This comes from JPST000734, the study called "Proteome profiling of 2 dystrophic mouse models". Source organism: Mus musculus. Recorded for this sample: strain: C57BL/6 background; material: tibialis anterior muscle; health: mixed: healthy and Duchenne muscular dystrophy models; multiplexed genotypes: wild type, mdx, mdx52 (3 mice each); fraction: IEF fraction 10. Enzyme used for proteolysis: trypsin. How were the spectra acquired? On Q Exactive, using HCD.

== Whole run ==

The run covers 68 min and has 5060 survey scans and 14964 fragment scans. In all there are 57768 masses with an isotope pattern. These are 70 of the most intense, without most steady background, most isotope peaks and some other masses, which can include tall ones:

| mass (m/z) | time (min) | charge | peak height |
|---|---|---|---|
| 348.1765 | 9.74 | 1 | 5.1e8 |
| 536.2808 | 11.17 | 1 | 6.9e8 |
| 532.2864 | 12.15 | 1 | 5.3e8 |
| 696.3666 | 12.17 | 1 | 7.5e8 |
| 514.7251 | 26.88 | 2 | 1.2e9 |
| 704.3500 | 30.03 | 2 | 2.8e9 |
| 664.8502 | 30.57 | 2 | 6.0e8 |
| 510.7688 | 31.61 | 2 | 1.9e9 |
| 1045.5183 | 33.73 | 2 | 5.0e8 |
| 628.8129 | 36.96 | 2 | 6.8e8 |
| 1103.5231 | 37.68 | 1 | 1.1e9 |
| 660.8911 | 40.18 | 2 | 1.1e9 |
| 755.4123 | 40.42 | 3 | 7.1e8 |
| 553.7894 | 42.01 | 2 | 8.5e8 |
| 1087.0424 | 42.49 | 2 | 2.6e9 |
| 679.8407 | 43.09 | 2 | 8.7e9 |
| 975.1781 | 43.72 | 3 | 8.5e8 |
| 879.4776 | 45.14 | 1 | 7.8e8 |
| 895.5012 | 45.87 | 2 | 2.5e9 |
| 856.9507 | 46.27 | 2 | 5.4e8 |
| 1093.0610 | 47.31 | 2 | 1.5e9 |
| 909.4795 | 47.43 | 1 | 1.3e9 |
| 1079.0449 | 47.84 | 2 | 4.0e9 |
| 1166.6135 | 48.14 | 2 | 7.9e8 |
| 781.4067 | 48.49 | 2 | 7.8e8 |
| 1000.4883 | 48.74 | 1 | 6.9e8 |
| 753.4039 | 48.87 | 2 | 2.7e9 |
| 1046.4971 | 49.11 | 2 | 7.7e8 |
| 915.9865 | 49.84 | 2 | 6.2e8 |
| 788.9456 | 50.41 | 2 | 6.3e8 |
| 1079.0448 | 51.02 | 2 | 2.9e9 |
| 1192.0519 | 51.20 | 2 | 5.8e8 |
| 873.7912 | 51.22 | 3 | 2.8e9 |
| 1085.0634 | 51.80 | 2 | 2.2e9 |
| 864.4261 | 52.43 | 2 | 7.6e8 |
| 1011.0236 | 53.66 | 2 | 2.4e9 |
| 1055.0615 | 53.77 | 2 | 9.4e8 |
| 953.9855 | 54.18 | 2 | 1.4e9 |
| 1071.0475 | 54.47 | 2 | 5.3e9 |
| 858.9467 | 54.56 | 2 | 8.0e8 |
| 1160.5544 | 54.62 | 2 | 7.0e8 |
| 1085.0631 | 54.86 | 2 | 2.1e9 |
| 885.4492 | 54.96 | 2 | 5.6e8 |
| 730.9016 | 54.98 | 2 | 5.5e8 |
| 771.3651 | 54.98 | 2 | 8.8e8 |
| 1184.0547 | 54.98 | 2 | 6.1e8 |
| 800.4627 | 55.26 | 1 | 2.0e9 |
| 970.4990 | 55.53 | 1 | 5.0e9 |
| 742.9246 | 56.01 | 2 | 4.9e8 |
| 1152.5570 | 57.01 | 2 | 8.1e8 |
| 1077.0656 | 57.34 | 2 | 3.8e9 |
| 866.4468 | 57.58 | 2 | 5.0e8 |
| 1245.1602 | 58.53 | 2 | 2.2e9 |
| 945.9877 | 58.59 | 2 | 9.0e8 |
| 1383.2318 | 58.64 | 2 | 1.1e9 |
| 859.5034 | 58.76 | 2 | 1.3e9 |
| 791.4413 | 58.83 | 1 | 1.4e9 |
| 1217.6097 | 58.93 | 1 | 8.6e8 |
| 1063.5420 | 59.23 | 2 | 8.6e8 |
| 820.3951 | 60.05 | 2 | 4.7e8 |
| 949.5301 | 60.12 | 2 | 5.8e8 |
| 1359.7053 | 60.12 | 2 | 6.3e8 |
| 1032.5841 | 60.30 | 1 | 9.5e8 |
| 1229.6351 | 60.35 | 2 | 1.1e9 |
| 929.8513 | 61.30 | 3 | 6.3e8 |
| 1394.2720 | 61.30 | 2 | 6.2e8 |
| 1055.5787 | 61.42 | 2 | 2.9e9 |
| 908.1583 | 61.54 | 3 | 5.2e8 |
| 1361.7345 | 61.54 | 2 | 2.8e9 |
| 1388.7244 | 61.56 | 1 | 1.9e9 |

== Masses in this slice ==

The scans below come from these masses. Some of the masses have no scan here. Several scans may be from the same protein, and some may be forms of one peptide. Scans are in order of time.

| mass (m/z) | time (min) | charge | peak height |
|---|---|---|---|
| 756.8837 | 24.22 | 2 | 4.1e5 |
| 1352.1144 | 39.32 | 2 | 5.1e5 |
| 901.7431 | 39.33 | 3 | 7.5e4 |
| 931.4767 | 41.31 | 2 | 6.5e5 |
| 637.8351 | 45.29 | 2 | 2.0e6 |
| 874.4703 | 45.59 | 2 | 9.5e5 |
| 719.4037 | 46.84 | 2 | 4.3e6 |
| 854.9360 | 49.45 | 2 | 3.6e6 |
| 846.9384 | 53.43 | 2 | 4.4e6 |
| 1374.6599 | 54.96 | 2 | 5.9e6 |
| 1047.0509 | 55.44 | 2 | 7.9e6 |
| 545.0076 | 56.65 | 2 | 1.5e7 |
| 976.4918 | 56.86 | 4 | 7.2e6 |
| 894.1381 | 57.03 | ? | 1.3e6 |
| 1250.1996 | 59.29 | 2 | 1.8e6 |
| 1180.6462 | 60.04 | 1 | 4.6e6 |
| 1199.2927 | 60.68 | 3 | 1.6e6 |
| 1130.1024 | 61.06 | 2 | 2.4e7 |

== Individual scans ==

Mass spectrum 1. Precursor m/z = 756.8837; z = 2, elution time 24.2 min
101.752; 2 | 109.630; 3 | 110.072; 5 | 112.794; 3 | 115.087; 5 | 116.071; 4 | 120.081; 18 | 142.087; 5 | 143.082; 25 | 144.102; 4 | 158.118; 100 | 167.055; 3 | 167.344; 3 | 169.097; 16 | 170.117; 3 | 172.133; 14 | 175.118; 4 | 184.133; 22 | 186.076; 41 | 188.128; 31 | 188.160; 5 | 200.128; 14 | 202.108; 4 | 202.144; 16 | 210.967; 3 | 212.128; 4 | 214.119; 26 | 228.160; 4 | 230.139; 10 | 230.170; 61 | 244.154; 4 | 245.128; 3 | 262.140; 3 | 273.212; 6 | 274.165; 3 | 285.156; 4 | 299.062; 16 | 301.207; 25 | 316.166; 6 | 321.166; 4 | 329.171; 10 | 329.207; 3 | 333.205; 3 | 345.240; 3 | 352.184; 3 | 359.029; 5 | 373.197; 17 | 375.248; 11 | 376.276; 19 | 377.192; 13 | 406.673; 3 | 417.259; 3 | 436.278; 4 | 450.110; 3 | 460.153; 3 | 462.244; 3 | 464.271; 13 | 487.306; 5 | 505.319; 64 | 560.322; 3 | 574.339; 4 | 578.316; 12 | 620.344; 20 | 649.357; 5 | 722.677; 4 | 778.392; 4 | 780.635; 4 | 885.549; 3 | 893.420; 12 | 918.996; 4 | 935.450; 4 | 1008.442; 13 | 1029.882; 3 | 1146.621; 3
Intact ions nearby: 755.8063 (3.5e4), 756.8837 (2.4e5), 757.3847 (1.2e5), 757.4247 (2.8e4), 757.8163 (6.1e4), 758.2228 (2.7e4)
Proposed peptides:
1. [TMT6plex]-AYNAEDN[Deamidated]EK[TMT6plex] [0.99]
Annotated peaks: 376.276: y1 +K[TMT6plex], 505.319: y2 +E, 620.344: y3 +N[Deamidated], 935.450: y6 +AED, 301.207: b1 +[TMT6plex]-A, 464.271: b2 +Y, 578.316: b3 +N, 649.357: b4 +A, 778.392: b5 +E, 893.420: b6 +D, 1008.442: b7 +N[Deamidated], 487.306: y2-H2O, 273.212: a1, 436.278: a2, 230.170: whole tag

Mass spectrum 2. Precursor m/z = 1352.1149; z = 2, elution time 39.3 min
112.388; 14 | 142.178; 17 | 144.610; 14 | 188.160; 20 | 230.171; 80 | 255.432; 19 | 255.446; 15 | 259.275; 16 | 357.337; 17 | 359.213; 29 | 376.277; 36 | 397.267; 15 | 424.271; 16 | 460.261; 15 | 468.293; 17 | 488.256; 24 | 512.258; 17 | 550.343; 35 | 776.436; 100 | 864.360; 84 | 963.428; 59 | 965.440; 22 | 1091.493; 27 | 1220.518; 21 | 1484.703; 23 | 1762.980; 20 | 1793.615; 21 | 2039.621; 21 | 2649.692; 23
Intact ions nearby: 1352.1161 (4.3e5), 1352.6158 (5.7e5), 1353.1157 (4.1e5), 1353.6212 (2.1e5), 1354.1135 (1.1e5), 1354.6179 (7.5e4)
Proposed peptides:
1. [TMT6plex]-EEC[Carbamidomethyl]SEVQEPESC[Carbamidomethyl]FSPESSK[TMT6plex] [0.99]
Annotated peaks: 376.277: y1 +K[TMT6plex], 550.343: y3 +SS, 776.436: y5 +PE, 359.213: b1 +[TMT6plex]-E, 488.256: b2 +E, 864.360: b5 +C[Carbamidomethyl]SE, 963.428: b6 +V, 1091.493: b7 +Q, 1220.518: b8 +E, 460.261: a2, 230.171: whole tag

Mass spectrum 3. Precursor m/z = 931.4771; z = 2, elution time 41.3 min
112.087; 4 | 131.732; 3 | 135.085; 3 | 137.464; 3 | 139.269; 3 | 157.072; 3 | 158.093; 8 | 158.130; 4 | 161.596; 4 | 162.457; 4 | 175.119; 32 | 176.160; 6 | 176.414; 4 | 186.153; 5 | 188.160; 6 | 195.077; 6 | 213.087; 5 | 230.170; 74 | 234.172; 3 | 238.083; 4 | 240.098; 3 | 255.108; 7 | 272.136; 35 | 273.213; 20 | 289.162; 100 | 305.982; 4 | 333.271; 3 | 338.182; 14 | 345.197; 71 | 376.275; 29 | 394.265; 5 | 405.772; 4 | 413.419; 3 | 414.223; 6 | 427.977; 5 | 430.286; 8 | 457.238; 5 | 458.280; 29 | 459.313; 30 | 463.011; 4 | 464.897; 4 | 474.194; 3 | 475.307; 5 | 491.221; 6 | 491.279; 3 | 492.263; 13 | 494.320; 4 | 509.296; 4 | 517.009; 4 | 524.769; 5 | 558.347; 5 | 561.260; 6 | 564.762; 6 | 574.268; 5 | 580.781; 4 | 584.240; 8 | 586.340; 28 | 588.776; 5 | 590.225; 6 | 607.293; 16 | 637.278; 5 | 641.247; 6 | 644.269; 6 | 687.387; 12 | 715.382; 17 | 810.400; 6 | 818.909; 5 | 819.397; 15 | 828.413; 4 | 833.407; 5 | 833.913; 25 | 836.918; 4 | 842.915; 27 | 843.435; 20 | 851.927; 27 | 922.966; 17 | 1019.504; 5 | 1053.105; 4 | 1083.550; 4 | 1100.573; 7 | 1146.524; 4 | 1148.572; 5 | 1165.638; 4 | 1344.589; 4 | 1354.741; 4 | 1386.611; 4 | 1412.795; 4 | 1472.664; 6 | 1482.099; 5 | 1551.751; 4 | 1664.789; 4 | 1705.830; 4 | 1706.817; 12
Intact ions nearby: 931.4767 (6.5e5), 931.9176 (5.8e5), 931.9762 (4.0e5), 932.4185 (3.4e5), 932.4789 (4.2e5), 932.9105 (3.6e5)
Proposed peptides:
1. [TMT6plex]-DLQEQSLGASLSDNR [0.99]
Annotated peaks: 175.119: y1 +R, 289.162: y2 +N, 491.221: y4 +SD, 819.397: y8, 1019.504: y10 +SL, 345.197: b1 +[TMT6plex]-D, 458.280: b2 +L, 586.340: b3 +Q, 715.382: b4 +E, 843.435: b5 +Q, 1100.573: b8 +SLG, 158.093: y1-NH3, 272.136: y2-NH3, 474.194: y4-NH3, 1083.550: b8-NH3, 430.286: a2, 558.347: a3, 687.387: a4, 922.966: prec-NH3 2+, 112.087: R-NH3 immonium, 230.170: whole tag

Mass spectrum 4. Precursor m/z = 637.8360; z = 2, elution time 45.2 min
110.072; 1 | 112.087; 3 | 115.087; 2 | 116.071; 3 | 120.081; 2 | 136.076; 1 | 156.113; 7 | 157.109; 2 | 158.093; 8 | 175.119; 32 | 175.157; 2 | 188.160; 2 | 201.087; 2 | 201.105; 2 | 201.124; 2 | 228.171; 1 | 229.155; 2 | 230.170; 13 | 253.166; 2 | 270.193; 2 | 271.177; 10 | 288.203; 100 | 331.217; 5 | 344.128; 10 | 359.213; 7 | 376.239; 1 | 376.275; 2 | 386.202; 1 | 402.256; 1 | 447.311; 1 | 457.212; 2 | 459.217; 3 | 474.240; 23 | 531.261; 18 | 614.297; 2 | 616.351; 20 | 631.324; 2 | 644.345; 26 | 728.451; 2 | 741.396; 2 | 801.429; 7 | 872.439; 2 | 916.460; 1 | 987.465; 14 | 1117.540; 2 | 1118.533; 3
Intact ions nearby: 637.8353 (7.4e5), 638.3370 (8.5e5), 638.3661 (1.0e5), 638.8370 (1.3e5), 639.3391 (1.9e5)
Proposed peptides:
1. [TMT6plex]-EDGLPMDLR [0.99]
Annotated peaks: 175.119: y1 +R, 288.203: y2 +L, 631.324: y5 +PMD, 801.429: y7 +GL, 916.460: y8 +D, 359.213: b1 +[TMT6plex]-E, 474.240: b2 +D, 531.261: b3 +G, 644.345: b4 +L, 741.396: b5 +P, 872.439: b6 +M, 987.465: b7 +D, 157.109: y1-H2O, 158.093: y1-NH3, 270.193: y2-H2O, 271.177: y2-NH3, 386.202: y3-NH3, 614.297: y5-NH3, 331.217: a1, 616.351: a4, 344.128: internal PMD, 457.212: internal LPMD, 112.087: R-NH3 immonium, 230.170: whole tag

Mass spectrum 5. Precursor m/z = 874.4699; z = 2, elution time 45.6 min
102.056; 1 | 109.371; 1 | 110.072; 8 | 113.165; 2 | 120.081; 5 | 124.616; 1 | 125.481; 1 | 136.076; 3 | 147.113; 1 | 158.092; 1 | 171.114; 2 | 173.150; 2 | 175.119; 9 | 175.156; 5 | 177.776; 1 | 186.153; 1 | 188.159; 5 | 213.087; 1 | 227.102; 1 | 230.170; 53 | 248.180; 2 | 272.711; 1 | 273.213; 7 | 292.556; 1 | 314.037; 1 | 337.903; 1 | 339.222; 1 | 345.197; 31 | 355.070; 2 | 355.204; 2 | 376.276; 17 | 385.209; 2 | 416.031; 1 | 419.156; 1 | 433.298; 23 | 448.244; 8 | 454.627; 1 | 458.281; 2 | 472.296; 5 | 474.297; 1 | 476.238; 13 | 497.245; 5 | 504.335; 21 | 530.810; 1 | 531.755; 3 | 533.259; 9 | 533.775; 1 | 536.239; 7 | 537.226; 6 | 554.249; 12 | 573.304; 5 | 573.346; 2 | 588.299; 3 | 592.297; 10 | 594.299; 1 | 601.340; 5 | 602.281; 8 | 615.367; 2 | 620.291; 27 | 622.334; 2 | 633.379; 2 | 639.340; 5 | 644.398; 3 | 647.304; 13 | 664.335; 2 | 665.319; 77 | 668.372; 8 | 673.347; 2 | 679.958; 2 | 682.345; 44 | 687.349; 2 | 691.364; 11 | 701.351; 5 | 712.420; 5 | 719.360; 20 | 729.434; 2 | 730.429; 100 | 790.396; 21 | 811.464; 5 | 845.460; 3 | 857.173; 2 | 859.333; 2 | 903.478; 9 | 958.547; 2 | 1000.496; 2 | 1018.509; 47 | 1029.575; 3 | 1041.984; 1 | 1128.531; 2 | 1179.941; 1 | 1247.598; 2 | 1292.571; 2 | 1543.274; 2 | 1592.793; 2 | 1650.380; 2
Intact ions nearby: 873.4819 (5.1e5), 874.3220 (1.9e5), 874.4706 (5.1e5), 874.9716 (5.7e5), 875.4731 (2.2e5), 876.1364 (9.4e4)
Proposed peptides:
1. [TMT6plex]-DMGSVALDPEAGK[TMT6plex] [0.99]
Annotated peaks: 376.276: y1 +K[TMT6plex], 433.298: y2 +G, 504.335: y3 +A, 633.379: y4 +E, 730.429: y5 +P, 845.460: y6 +D, 958.547: y7 +L, 1029.575: y8 +A, 345.197: b1 +[TMT6plex]-D, 476.238: b2 +M, 533.259: b3 +G, 620.291: b4 +S, 719.360: b5 +V, 790.396: b6 +A, 903.478: b7 +L, 1018.509: b8 +D, 615.367: y4-H2O, 712.420: y5-H2O, 602.281: b4-H2O, 701.351: b5-H2O, 1000.496: b8-H2O, 448.244: a2, 592.297: a4, 691.364: a5, 171.114: internal VA, 213.087: internal DP, 227.102: internal PE, 102.056: E immonium, 230.170: whole tag

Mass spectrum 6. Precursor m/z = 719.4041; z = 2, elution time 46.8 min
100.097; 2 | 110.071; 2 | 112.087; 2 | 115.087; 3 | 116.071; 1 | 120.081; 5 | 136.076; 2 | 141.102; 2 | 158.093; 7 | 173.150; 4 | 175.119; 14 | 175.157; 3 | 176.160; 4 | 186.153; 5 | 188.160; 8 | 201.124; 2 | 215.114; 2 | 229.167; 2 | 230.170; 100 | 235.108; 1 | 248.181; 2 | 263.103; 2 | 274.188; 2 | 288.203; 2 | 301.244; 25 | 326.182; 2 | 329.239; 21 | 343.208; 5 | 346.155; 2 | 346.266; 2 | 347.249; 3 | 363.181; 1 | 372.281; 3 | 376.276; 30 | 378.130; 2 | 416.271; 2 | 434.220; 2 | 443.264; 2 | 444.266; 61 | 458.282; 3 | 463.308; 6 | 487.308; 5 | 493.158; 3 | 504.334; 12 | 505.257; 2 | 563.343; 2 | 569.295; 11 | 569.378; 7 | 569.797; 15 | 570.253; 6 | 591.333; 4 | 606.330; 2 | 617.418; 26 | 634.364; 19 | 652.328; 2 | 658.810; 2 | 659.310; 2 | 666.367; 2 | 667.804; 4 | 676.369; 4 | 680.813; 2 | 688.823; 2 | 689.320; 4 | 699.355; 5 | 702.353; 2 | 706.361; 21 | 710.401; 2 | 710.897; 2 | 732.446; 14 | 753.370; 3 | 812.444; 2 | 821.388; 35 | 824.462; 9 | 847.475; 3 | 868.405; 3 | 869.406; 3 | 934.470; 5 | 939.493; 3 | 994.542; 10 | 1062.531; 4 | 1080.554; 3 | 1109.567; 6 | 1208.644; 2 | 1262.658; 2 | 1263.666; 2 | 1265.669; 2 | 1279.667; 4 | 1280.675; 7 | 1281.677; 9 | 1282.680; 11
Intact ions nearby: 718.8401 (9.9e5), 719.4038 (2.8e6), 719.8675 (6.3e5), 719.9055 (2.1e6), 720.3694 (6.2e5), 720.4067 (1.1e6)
Proposed peptides:
1. [TMT6plex]-VDFDDIQK[TMT6plex] [0.99]
Annotated peaks: 376.276: y1 +K[TMT6plex], 504.334: y2 +Q, 617.418: y3 +I, 732.446: y4 +D, 847.475: y5 +D, 994.542: y6 +F, 1109.567: y7 +D, 329.239: b1 +[TMT6plex]-V, 444.266: b2 +D, 591.333: b3 +F, 706.361: b4 +D, 821.388: b5 +D, 934.470: b6 +I, 1062.531: b7 +Q, 487.308: y2-NH3, 301.244: a1, 416.271: a2, 563.343: a3, 710.401: prec-H2O 2+, 235.108: internal DF-CO, 263.103: internal DF, 378.130: internal DFD, 493.158: internal DFDD, 120.081: F immonium, 230.170: whole tag, 710.897: prec-H2O 2+ isotope

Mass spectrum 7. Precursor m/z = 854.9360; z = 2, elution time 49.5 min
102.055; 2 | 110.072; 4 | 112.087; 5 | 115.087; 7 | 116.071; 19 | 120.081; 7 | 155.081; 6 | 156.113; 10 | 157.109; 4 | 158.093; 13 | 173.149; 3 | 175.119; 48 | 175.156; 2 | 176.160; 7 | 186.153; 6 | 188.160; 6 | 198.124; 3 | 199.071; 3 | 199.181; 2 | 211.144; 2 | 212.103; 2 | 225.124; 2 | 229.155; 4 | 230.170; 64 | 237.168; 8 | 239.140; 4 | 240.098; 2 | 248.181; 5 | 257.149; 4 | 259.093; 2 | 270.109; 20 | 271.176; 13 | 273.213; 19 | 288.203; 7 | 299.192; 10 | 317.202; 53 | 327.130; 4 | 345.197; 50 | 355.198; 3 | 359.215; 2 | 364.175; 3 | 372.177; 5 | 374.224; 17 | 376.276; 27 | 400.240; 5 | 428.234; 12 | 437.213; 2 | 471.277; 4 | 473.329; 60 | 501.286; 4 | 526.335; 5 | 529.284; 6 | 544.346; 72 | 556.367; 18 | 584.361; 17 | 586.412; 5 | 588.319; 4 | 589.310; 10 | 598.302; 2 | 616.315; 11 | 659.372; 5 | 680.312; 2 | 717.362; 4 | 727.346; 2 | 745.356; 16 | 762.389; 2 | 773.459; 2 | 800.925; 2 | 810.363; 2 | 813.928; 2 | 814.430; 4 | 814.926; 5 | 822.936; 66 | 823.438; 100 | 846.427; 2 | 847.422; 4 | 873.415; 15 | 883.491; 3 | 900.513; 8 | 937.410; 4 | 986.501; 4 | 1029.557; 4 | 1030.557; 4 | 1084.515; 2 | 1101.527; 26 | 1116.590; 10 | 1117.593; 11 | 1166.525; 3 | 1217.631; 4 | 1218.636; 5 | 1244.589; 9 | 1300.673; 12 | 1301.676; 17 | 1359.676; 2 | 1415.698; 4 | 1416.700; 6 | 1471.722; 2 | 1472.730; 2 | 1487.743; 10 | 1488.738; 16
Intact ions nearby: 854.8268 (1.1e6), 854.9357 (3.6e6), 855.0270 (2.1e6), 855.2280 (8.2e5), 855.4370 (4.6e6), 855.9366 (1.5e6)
Proposed peptides:
1. [TMT6plex]-DM[Oxidation]TSEQLDE[Methyl]ILR [0.90]
Annotated peaks: 175.119: y1 +R, 288.203: y2 +L, 544.346: y4 +E[Methyl]I, 659.372: y5 +D, 900.513: y7 +QL, 1029.557: y8 +E, 1116.590: y9 +S, 1217.631: y10 +T, 345.197: b1 +[TMT6plex]-D, 680.312: b4 +M[Oxidation]TS, 937.410: b6 +EQ, 157.109: y1-H2O, 158.093: y1-NH3, 271.176: y2-NH3, 526.335: y4-H2O, 883.491: y7-NH3, 1300.673: y11-CH4SO, 428.234: b2-CH4SO, 529.284: b3-CH4SO, 616.315: b4-CH4SO, 745.356: b5-CH4SO, 873.415: b6-CH4SO, 986.501: b7-CH4SO, 1101.527: b8-CH4SO, 1244.589: b9-CH4SO, 317.202: a1, 822.936: prec-CH4SO 2+, 846.427: prec-NH3 2+, 372.177: internal LDE[Methyl], 102.055: E immonium, 112.087: R-NH3 immonium, 230.170: whole tag, 823.438: prec-CH4SO 2+ isotope, 1030.557: y8 isotope, 1117.593: y9 isotope, 1218.636: y10 isotope, 1301.676: y11-CH4SO isotope

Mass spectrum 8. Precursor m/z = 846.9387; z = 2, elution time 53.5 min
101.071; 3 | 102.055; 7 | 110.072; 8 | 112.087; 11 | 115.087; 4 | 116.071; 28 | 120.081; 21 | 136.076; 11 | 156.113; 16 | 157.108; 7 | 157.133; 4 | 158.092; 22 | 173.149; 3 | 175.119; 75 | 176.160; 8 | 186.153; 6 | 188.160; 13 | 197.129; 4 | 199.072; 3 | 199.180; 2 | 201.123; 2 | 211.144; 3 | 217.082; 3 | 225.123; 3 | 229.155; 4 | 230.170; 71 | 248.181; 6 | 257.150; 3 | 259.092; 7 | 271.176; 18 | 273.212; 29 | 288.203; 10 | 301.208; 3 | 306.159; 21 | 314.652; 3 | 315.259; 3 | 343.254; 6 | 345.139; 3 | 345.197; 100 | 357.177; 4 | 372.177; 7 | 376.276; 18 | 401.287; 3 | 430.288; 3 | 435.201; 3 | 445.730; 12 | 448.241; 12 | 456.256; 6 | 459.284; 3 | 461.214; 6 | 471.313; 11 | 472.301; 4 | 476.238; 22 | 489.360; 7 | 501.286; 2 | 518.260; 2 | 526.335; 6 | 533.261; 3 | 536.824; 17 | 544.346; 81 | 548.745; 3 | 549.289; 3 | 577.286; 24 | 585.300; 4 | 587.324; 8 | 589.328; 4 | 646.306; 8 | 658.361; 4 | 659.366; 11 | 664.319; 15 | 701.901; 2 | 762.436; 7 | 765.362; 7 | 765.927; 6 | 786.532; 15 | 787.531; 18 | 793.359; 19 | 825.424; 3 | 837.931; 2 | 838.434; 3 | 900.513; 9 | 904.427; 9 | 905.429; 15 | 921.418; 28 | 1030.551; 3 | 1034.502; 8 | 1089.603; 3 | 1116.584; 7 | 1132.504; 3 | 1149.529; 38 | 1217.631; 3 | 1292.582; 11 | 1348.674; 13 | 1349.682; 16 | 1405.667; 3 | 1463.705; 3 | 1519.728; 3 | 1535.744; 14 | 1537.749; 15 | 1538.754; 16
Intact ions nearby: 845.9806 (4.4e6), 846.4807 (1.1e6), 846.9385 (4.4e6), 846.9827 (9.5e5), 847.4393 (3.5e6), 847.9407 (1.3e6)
Compared with scan 7, the neutral mass is about 15.99 Da lighter. The peaks in common include scan 7's b1, y1, y2, y4, y5, y7, y9 and y10. Moved by the same mass: scan 7's b4 to 664.319, b6 to 921.418.
Proposed peptides:
1. [TMT6plex]-DMTSEQLDE[Methyl]ILR [0.90]
Annotated peaks: 175.119: y1 +R, 288.203: y2 +L, 401.287: y3 +I, 544.346: y4 +E[Methyl], 659.366: y5 +D, 900.513: y7 +QL, 1116.584: y9 +SE, 1217.631: y10 +T, 1348.674: y11 +M, 345.197: b1 +[TMT6plex]-D, 476.238: b2 +M, 577.286: b3 +T, 664.319: b4 +S, 793.359: b5 +E, 921.418: b6 +Q, 1034.502: b7 +L, 1149.529: b8 +D, 1292.582: b9 +E[Methyl], 1405.667: b10 +I, 157.108: y1-H2O, 158.092: y1-NH3, 271.176: y2-NH3, 526.335: y4-H2O, 646.306: b4-H2O, 1132.504: b8-NH3, 448.241: a2, 549.289: a3, 765.362: a5, 837.931: prec-H2O 2+, 199.072: internal SE-H2O, 217.082: internal SE, 229.155: internal E[Methyl]I-CO, 257.150: internal E[Methyl]I, 259.092: internal DE[Methyl], 345.139: internal SEQ, 357.177: internal QLD, 372.177: internal LDE[Methyl], 101.071: Q immonium, 102.055: E immonium, 112.087: R-NH3 immonium, 230.170: whole tag, 838.434: prec-H2O 2+ isotope, 1349.682: y11 isotope

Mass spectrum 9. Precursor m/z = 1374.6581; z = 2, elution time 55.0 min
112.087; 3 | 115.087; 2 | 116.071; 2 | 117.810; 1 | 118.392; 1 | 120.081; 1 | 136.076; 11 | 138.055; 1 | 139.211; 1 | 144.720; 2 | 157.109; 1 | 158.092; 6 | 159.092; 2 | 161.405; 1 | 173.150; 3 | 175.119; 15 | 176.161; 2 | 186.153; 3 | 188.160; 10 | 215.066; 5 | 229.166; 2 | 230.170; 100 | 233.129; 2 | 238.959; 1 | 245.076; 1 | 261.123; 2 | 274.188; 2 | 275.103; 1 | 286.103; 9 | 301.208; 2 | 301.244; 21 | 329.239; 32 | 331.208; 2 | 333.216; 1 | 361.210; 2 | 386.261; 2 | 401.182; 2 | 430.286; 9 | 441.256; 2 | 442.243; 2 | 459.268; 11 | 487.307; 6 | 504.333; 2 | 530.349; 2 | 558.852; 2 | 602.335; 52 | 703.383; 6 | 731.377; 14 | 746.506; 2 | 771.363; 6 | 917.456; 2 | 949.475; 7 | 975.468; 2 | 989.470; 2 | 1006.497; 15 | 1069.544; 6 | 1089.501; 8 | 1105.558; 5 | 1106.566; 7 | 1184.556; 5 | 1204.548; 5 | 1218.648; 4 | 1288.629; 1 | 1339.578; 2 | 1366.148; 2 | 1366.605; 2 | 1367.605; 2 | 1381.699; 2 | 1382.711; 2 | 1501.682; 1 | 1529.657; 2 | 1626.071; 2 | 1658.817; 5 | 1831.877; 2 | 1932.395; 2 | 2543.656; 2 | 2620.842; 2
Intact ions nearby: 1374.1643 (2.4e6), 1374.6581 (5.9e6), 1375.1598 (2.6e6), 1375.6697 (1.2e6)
Proposed peptides:
1. [TMT6plex]-VTGDEWGDNYYLVGPYTEQGVR selected as M+1 [0.80]
2. [TMT6plex]-VTGDEWGDN[Deamidated]YYLVGPYTEQGVR [0.05]
A deamidated peptide is hard to tell from a heavier isotope of the unmodified one.
Annotated peaks (first sequence): 175.119: y1 +R, 274.188: y2 +V, 331.208: y3 +G, 459.268: y4 +Q, 949.475: y8, 1006.497: y9 +G, 1105.558: y10 +V, 1218.648: y11 +L, 1381.699: y12 +Y, 1658.817: y14 +NY, 329.239: b1 +[TMT6plex]-V, 430.286: b2 +T, 487.307: b3 +G, 602.335: b4 +D, 731.377: b5 +E, 917.456: b6 +W, 1089.501: b8 +GD, 1366.605: b10 +NY, 157.109: y1-H2O, 158.092: y1-NH3, 441.256: y4-H2O, 442.243: y4-NH3, 989.470: y9-NH3, 301.244: a1, 703.383: a5, 233.129: internal PY-CO, 245.076: internal DE, 261.123: internal PY, 112.087: R-NH3 immonium, 136.076: Y immonium, 159.092: W immonium, 230.170: whole tag, 1106.566: y10 isotope, 1367.605: b10 isotope, 1382.711: y12 isotope

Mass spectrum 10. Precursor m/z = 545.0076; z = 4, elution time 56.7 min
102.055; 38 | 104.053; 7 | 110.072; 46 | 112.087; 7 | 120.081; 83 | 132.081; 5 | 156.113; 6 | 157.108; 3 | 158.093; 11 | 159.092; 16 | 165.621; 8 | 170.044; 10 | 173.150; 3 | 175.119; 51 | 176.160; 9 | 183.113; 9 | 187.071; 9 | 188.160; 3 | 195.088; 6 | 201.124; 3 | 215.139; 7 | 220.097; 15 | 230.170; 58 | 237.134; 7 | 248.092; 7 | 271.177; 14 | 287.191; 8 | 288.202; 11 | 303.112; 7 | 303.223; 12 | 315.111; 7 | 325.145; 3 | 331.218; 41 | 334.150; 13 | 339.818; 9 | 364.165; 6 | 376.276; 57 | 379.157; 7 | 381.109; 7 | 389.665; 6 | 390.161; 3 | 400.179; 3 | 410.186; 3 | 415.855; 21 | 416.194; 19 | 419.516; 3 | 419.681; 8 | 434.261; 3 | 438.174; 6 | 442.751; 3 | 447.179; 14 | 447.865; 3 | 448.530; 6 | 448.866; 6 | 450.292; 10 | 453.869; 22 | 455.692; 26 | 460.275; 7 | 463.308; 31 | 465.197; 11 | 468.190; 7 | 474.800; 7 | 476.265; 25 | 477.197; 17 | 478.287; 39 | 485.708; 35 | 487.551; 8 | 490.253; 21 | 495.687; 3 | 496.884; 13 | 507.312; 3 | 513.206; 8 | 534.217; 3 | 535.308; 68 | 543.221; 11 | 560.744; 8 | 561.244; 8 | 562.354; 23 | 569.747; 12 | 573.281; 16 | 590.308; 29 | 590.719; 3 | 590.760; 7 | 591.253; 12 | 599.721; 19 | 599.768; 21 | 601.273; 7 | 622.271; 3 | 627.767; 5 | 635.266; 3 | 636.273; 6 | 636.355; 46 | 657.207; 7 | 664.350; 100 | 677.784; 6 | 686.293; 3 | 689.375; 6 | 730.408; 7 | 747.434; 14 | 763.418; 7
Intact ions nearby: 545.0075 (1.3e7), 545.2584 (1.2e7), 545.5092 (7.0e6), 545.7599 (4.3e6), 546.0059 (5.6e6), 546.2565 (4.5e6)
Proposed peptides:
1. [TMT6plex]-TFGEVTDLDNEVNGMLR and a calcium ion in place of two protons (+37.947 Da), position not fixed by the fragments [0.90]
Annotated peaks: 175.119: y1 +R, 288.202: y2 +L, 476.265: y4 +GM, 590.308: y5 +N, 689.375: y6 +V, 485.708: y8 2+ +NE[Cation:Ca], 543.221: y9 2+ +D, 599.768: y10 2+ +L, 331.218: b1 +[TMT6plex]-T, 478.287: b2 +F, 535.308: b3 +G, 664.350: b4 +E, 763.418: b5 +V, 157.108: y1-H2O, 158.093: y1-NH3, 271.177: y2-NH3, 573.281: y5-NH3, 419.681: y7-H2O 2+, 477.197: y8-NH3 2+, 534.217: y9-H2O 2+, 590.760: y10-H2O 2+, 591.253: y10-NH3 2+, 460.275: b2-H2O, 303.223: a1, 450.292: a2, 507.312: a3, 636.355: a4, 183.113: internal VT-H2O, 187.071: internal GE, 201.124: internal VT, 303.112: internal NGM, 381.109: internal NE[Cation:Ca]V, 416.194: internal NGML, 102.055: E immonium, 104.053: M immonium, 112.087: R-NH3 immonium, 120.081: F immonium, 230.170: whole tag

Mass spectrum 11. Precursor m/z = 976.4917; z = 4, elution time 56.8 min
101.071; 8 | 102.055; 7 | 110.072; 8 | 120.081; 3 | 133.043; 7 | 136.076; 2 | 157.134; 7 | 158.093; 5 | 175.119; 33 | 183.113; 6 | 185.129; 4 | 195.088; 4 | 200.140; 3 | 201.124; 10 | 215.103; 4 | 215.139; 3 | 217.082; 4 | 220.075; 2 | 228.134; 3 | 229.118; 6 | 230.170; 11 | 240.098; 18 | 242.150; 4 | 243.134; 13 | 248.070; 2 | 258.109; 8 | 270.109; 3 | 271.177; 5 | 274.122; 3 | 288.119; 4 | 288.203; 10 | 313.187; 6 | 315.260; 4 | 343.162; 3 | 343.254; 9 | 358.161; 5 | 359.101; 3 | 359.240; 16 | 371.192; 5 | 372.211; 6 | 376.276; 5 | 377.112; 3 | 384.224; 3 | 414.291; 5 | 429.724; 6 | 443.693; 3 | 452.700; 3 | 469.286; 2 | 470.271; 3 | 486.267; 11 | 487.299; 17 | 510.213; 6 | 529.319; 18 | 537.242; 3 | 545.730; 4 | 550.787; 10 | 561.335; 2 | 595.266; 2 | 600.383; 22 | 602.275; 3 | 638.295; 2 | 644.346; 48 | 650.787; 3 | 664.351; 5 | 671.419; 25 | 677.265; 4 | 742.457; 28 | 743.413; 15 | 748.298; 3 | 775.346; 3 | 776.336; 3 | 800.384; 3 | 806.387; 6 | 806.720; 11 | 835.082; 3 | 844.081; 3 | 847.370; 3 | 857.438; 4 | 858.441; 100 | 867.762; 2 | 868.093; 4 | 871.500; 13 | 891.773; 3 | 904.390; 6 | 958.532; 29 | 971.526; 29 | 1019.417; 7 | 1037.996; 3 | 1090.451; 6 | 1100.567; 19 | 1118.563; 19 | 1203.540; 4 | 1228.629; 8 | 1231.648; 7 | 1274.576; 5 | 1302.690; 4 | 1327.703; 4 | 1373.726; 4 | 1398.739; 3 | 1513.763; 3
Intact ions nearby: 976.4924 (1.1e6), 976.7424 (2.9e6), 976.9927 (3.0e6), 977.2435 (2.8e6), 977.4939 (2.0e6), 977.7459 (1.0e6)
Proposed peptides:
1. [TMT6plex]-LADDVDLEQVAN[Deamidated]ETHGHVGADLAALC[Carbamidomethyl]SEAALQAIR [0.95]
Annotated peaks: 175.119: y1 +R, 288.203: y2 +I, 359.240: y3 +A, 487.299: y4 +Q, 600.383: y5 +L, 671.419: y6 +A, 742.457: y7 +A, 871.500: y8 +E, 958.532: y9 +S, 1118.563: y10 +C[Carbamidomethyl], 1231.648: y11 +L, 1302.690: y12 +A, 1373.726: y13 +A, 343.254: b1 +[TMT6plex]-L, 414.291: b2 +A, 529.319: b3 +D, 644.346: b4 +D, 743.413: b5 +V, 858.441: b6 +D, 971.526: b7 +L, 1100.567: b8 +E, 1228.629: b9 +Q, 1327.703: b10 +V, 1398.739: b11 +A, 1513.763: b12 +N[Deamidated], 1037.996: b17 2+, 806.387: b21 3+, 844.081: b22 3+ +L, 867.762: b23 3+ +A, 158.093: y1-NH3, 271.177: y2-NH3, 469.286: y4-H2O, 470.271: y4-NH3, 315.260: a1, 157.134: internal LA-CO, 185.129: internal LA, 195.088: internal HG, 200.140: internal QV-CO, 201.124: internal DL-CO, 215.103: internal DV, 215.139: internal LE-CO, 217.082: internal SE, 220.075: internal C[Carbamidomethyl]S-CO, 228.134: internal QV, 229.118: internal DL, 240.098: internal EQ-H2O, 242.150: internal LQ, 243.134: internal LE, 248.070: internal C[Carbamidomethyl]S, 258.109: internal EQ, 270.109: internal SEA-H2O, 274.122: internal LC[Carbamidomethyl], 288.119: internal SEA, 313.187: internal ALQ, 343.162: internal VGAD, 358.161: internal DLE, 359.101: internal C[Carbamidomethyl]SE-H2O, 371.192: internal LEQ, 377.112: internal C[Carbamidomethyl]SE, 384.224: internal AALQ, 101.071: Q immonium, 102.055: E immonium, 110.072: H immonium, 133.043: C(cam) immonium, 230.170: whole tag, 806.720: b21 3+ isotope, 868.093: b23 3+ isotope

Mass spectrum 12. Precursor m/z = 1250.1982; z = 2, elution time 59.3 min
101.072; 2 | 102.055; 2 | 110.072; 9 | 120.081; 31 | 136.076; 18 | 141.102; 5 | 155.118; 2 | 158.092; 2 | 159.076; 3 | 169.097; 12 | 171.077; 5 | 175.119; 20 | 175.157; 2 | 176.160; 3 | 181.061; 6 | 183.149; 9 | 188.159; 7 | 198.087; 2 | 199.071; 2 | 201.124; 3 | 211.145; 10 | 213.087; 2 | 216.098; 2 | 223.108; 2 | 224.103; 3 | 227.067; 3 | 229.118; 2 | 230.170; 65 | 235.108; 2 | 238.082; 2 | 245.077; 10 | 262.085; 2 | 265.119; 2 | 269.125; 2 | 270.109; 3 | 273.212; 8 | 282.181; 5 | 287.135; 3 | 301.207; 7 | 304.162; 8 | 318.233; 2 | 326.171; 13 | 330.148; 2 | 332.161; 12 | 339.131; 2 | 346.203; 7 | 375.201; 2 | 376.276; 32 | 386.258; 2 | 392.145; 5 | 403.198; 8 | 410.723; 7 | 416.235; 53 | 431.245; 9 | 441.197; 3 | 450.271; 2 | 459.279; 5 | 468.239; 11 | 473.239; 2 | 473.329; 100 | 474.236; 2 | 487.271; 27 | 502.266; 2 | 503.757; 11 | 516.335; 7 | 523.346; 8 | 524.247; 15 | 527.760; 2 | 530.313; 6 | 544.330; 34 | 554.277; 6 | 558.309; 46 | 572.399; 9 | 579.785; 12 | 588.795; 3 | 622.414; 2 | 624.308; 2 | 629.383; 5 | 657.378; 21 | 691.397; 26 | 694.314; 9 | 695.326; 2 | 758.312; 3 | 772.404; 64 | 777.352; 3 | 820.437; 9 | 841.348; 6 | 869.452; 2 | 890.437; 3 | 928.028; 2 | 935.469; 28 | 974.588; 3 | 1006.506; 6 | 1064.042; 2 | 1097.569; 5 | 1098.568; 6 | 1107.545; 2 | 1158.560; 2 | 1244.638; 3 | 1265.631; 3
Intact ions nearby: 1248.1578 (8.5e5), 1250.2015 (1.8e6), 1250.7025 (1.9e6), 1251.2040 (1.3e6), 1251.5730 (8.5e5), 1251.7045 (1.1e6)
Proposed peptides:
1. [TMT6plex]-ADAAVDPIDFPLAPAYAVPK[TMT6plex] [0.99]
Annotated peaks: 376.276: y1 +K[TMT6plex], 473.329: y2 +P, 572.399: y3 +V, 974.588: y7, 301.207: b1 +[TMT6plex]-A, 416.235: b2 +D, 487.271: b3 +A, 558.309: b4 +A, 657.378: b5 +V, 772.404: b6 +D, 869.452: b7 +P, 1097.569: b9 +ID, 1244.638: b10 +F, 273.212: a1, 459.279: a3, 530.313: a4, 629.383: a5, 141.102: internal AP-CO, 169.097: internal AP, 183.149: internal PI-CO, 201.124: internal ID-CO, 211.145: internal PI, 213.087: internal DP, 229.118: internal ID, 235.108: internal AY, 282.181: internal PLA, 326.171: internal DPI, 332.161: internal PAY, 403.198: internal APAY, 441.197: internal DPID, 450.271: internal PLAPA, 473.239: internal PIDF, 502.266: internal PAYAV, 120.081: F immonium, 136.076: Y immonium, 230.170: whole tag, 1098.568: b9 isotope

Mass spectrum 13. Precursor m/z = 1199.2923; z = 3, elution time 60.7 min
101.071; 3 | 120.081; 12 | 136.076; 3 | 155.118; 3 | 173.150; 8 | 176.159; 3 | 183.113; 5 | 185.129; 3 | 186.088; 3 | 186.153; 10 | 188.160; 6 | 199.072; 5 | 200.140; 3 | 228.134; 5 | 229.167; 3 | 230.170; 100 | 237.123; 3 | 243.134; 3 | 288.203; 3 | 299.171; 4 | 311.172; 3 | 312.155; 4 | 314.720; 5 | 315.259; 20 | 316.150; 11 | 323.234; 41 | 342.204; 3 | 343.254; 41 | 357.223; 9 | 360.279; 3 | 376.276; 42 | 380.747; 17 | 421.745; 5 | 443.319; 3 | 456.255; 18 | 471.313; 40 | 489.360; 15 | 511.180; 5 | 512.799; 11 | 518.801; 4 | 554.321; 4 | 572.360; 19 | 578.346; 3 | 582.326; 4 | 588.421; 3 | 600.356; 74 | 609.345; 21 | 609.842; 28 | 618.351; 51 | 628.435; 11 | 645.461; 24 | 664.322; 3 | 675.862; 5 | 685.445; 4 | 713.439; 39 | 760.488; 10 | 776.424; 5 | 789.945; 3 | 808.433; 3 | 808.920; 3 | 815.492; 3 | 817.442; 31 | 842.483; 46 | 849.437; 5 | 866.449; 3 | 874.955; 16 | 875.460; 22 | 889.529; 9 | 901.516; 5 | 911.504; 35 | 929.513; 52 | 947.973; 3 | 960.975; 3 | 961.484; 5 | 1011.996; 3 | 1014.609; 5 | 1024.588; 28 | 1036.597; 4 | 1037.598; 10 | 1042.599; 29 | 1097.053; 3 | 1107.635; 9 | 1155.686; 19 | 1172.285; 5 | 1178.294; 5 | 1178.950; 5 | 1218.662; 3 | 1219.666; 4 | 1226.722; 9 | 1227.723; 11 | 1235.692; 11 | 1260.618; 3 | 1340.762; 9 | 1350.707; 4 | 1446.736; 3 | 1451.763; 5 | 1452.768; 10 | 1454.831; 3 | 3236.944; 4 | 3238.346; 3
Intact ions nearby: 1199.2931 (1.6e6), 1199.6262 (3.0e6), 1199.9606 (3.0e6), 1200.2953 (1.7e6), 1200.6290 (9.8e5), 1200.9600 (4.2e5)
Proposed peptides:
1. [TMT6plex]-LQELESLIANLGTGDDM[Oxidation]VTDQAFEDRLK[TMT6plex] [0.99]
Annotated peaks: 376.276: y1 +K[TMT6plex], 489.360: y2 +L, 645.461: y3 +R, 323.234: y3 2+, 760.488: y4 +D, 380.747: y4 2+, 889.529: y5 +E, 1036.597: y6 +F, 518.801: y6 2+, 1107.635: y7 +A, 554.321: y7 2+, 1235.692: y8 +Q, 618.351: y8 2+, 675.862: y9 2+ +D, 1451.763: y10 +T, 849.437: y12 2+ +M[Oxidation]V, 343.254: b1 +[TMT6plex]-L, 471.313: b2 +Q, 600.356: b3 +E, 713.439: b4 +L, 842.483: b5 +E, 929.513: b6 +S, 1042.599: b7 +L, 1155.686: b8 +I, 1226.722: b9 +A, 1340.762: b10 +N, 628.435: y3-NH3, 314.720: y3-NH3 2+, 1218.662: y8-NH3, 609.345: y8-H2O 2+, 609.842: y8-NH3 2+, 817.442: y12-CH4SO 2+, 911.504: b6-H2O, 1024.588: b7-H2O, 315.259: a1, 443.319: a2, 572.360: a3, 685.445: a4, 901.516: a6, 1014.609: a7, 185.129: internal IA, 186.088: internal AN, 200.140: internal NL-CO, 228.134: internal NL, 243.134: internal EL, 299.171: internal IAN, 316.150: internal VTD, 101.071: Q immonium, 120.081: F immonium, 230.170: whole tag, 1219.666: y8-NH3 isotope, 1227.723: b9 isotope

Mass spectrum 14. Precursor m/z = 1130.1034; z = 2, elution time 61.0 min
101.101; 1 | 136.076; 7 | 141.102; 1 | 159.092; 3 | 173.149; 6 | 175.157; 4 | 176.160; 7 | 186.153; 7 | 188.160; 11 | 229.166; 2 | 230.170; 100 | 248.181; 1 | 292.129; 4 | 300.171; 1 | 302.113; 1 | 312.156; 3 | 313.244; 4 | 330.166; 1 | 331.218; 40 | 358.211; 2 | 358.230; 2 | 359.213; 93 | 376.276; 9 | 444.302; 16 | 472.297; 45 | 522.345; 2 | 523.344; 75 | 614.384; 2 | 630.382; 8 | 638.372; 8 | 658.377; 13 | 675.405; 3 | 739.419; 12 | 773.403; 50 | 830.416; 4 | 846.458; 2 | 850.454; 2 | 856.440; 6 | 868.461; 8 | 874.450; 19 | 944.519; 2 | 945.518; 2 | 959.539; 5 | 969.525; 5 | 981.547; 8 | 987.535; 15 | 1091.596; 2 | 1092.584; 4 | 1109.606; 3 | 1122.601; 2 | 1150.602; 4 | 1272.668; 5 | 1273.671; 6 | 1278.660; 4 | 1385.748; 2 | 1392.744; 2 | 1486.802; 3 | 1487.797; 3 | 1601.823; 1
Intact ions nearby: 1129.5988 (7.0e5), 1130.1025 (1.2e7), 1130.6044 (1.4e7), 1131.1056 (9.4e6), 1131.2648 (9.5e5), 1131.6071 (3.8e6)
Proposed peptides:
1. [TMT6plex]-ELWDTLYQLETDK[TMT6plex]F [0.99]
Annotated peaks: 523.344: y2 +K[TMT6plex]F, 638.372: y3 +D, 739.419: y4 +T, 868.461: y5 +E, 981.547: y6 +L, 1109.606: y7 +Q, 1272.668: y8 +Y, 1385.748: y9 +L, 1486.802: y10 +T, 1601.823: y11 +D, 359.213: b1 +[TMT6plex]-E, 472.297: b2 +L, 658.377: b3 +W, 773.403: b4 +D, 874.450: b5 +T, 987.535: b6 +L, 1150.602: b7 +Y, 1278.660: b8 +Q, 850.454: y5-H2O, 1091.596: y7-H2O, 1092.584: y7-NH3, 856.440: b5-H2O, 969.525: b6-H2O, 331.218: a1, 444.302: a2, 630.382: a3, 846.458: a5, 959.539: a6, 1122.601: a7, 292.129: internal YQ, 300.171: internal LW, 302.113: internal WD, 312.156: internal DTL-H2O, 330.166: internal DTL, 136.076: Y immonium, 159.092: W immonium, 230.170: whole tag, 1273.671: y8 isotope, 1487.797: y10 isotope

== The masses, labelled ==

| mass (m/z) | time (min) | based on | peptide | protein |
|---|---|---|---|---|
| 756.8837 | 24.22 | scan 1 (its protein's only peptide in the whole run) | [TMT6plex]-AYNAEDN[Deamidated]EK[TMT6plex] | Czib (rests on one peptide) |
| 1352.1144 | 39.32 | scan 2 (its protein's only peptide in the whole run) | [TMT6plex]-EEC[Carbamidomethyl]SEVQEPESC[Carbamidomethyl]FSPESSK[TMT6plex] | Afm (rests on one peptide) |
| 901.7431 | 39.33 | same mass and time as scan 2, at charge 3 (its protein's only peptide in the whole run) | [TMT6plex]-EEC[Carbamidomethyl]SEVQEPESC[Carbamidomethyl]FSPESSK[TMT6plex] | Afm (rests on one peptide) |
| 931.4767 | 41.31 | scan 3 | [TMT6plex]-DLQEQSLGASLSDNR | Ccdc141 |
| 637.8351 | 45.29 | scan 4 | [TMT6plex]-EDGLPMDLR | Ccdc141 |
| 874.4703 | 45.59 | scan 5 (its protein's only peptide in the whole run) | [TMT6plex]-DMGSVALDPEAGK[TMT6plex] | Gpn1 (rests on one peptide) |
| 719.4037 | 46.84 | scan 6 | [TMT6plex]-VDFDDIQK[TMT6plex] | Tnnt3 |
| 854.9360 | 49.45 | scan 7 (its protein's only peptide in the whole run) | [TMT6plex]-DM[Oxidation]TSEQLDE[Methyl]ILR | Atp1a2 (rests on one peptide) |
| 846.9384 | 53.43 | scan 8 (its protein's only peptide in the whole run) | [TMT6plex]-DMTSEQLDE[Methyl]ILR | Atp1a2 (rests on one peptide) |
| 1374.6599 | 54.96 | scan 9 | [TMT6plex]-VTGDEWGDNYYLVGPYTEQGVR selected as M+1 (uncertain) | Gys1 |
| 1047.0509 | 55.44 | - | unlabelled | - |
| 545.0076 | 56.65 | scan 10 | [TMT6plex]-TFGEVTDLDNEVNGMLR and a calcium ion in place of two protons (+37.947 Da), position not fixed by the fragments | Lamc1 |
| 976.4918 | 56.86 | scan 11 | [TMT6plex]-LADDVDLEQVAN[Deamidated]ETHGHVGADLAALC[Carbamidomethyl]SEAALQAIR | Vcp |
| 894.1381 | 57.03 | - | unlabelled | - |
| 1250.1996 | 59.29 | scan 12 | [TMT6plex]-ADAAVDPIDFPLAPAYAVPK[TMT6plex] | Acat1 |
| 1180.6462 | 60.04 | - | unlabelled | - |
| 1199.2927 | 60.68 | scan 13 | [TMT6plex]-LQELESLIANLGTGDDM[Oxidation]VTDQAFEDRLK[TMT6plex] | Lamc1 |
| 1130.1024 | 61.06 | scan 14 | [TMT6plex]-ELWDTLYQLETDK[TMT6plex]F | Tnnt3 |

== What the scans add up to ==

- Scans 3 and 4: 2 peptides of Coiled-coil domain-containing protein 141 (Ccdc141, E9Q8Q6). These scans cover residues 271-285 and 1174-1182 of its 1531 residues.
- Scans 6 and 14: 2 peptides of Troponin T, fast skeletal muscle (Tnnt3, Q9QZ47). These scans cover residues 68-75 and 216-229 of its 272 residues.
- Scans 10 and 13: 2 peptides of Laminin subunit gamma-1 (Lamc1, P02468). These scans cover residues 1047-1074 and 1448-1464 of its 1607 residues.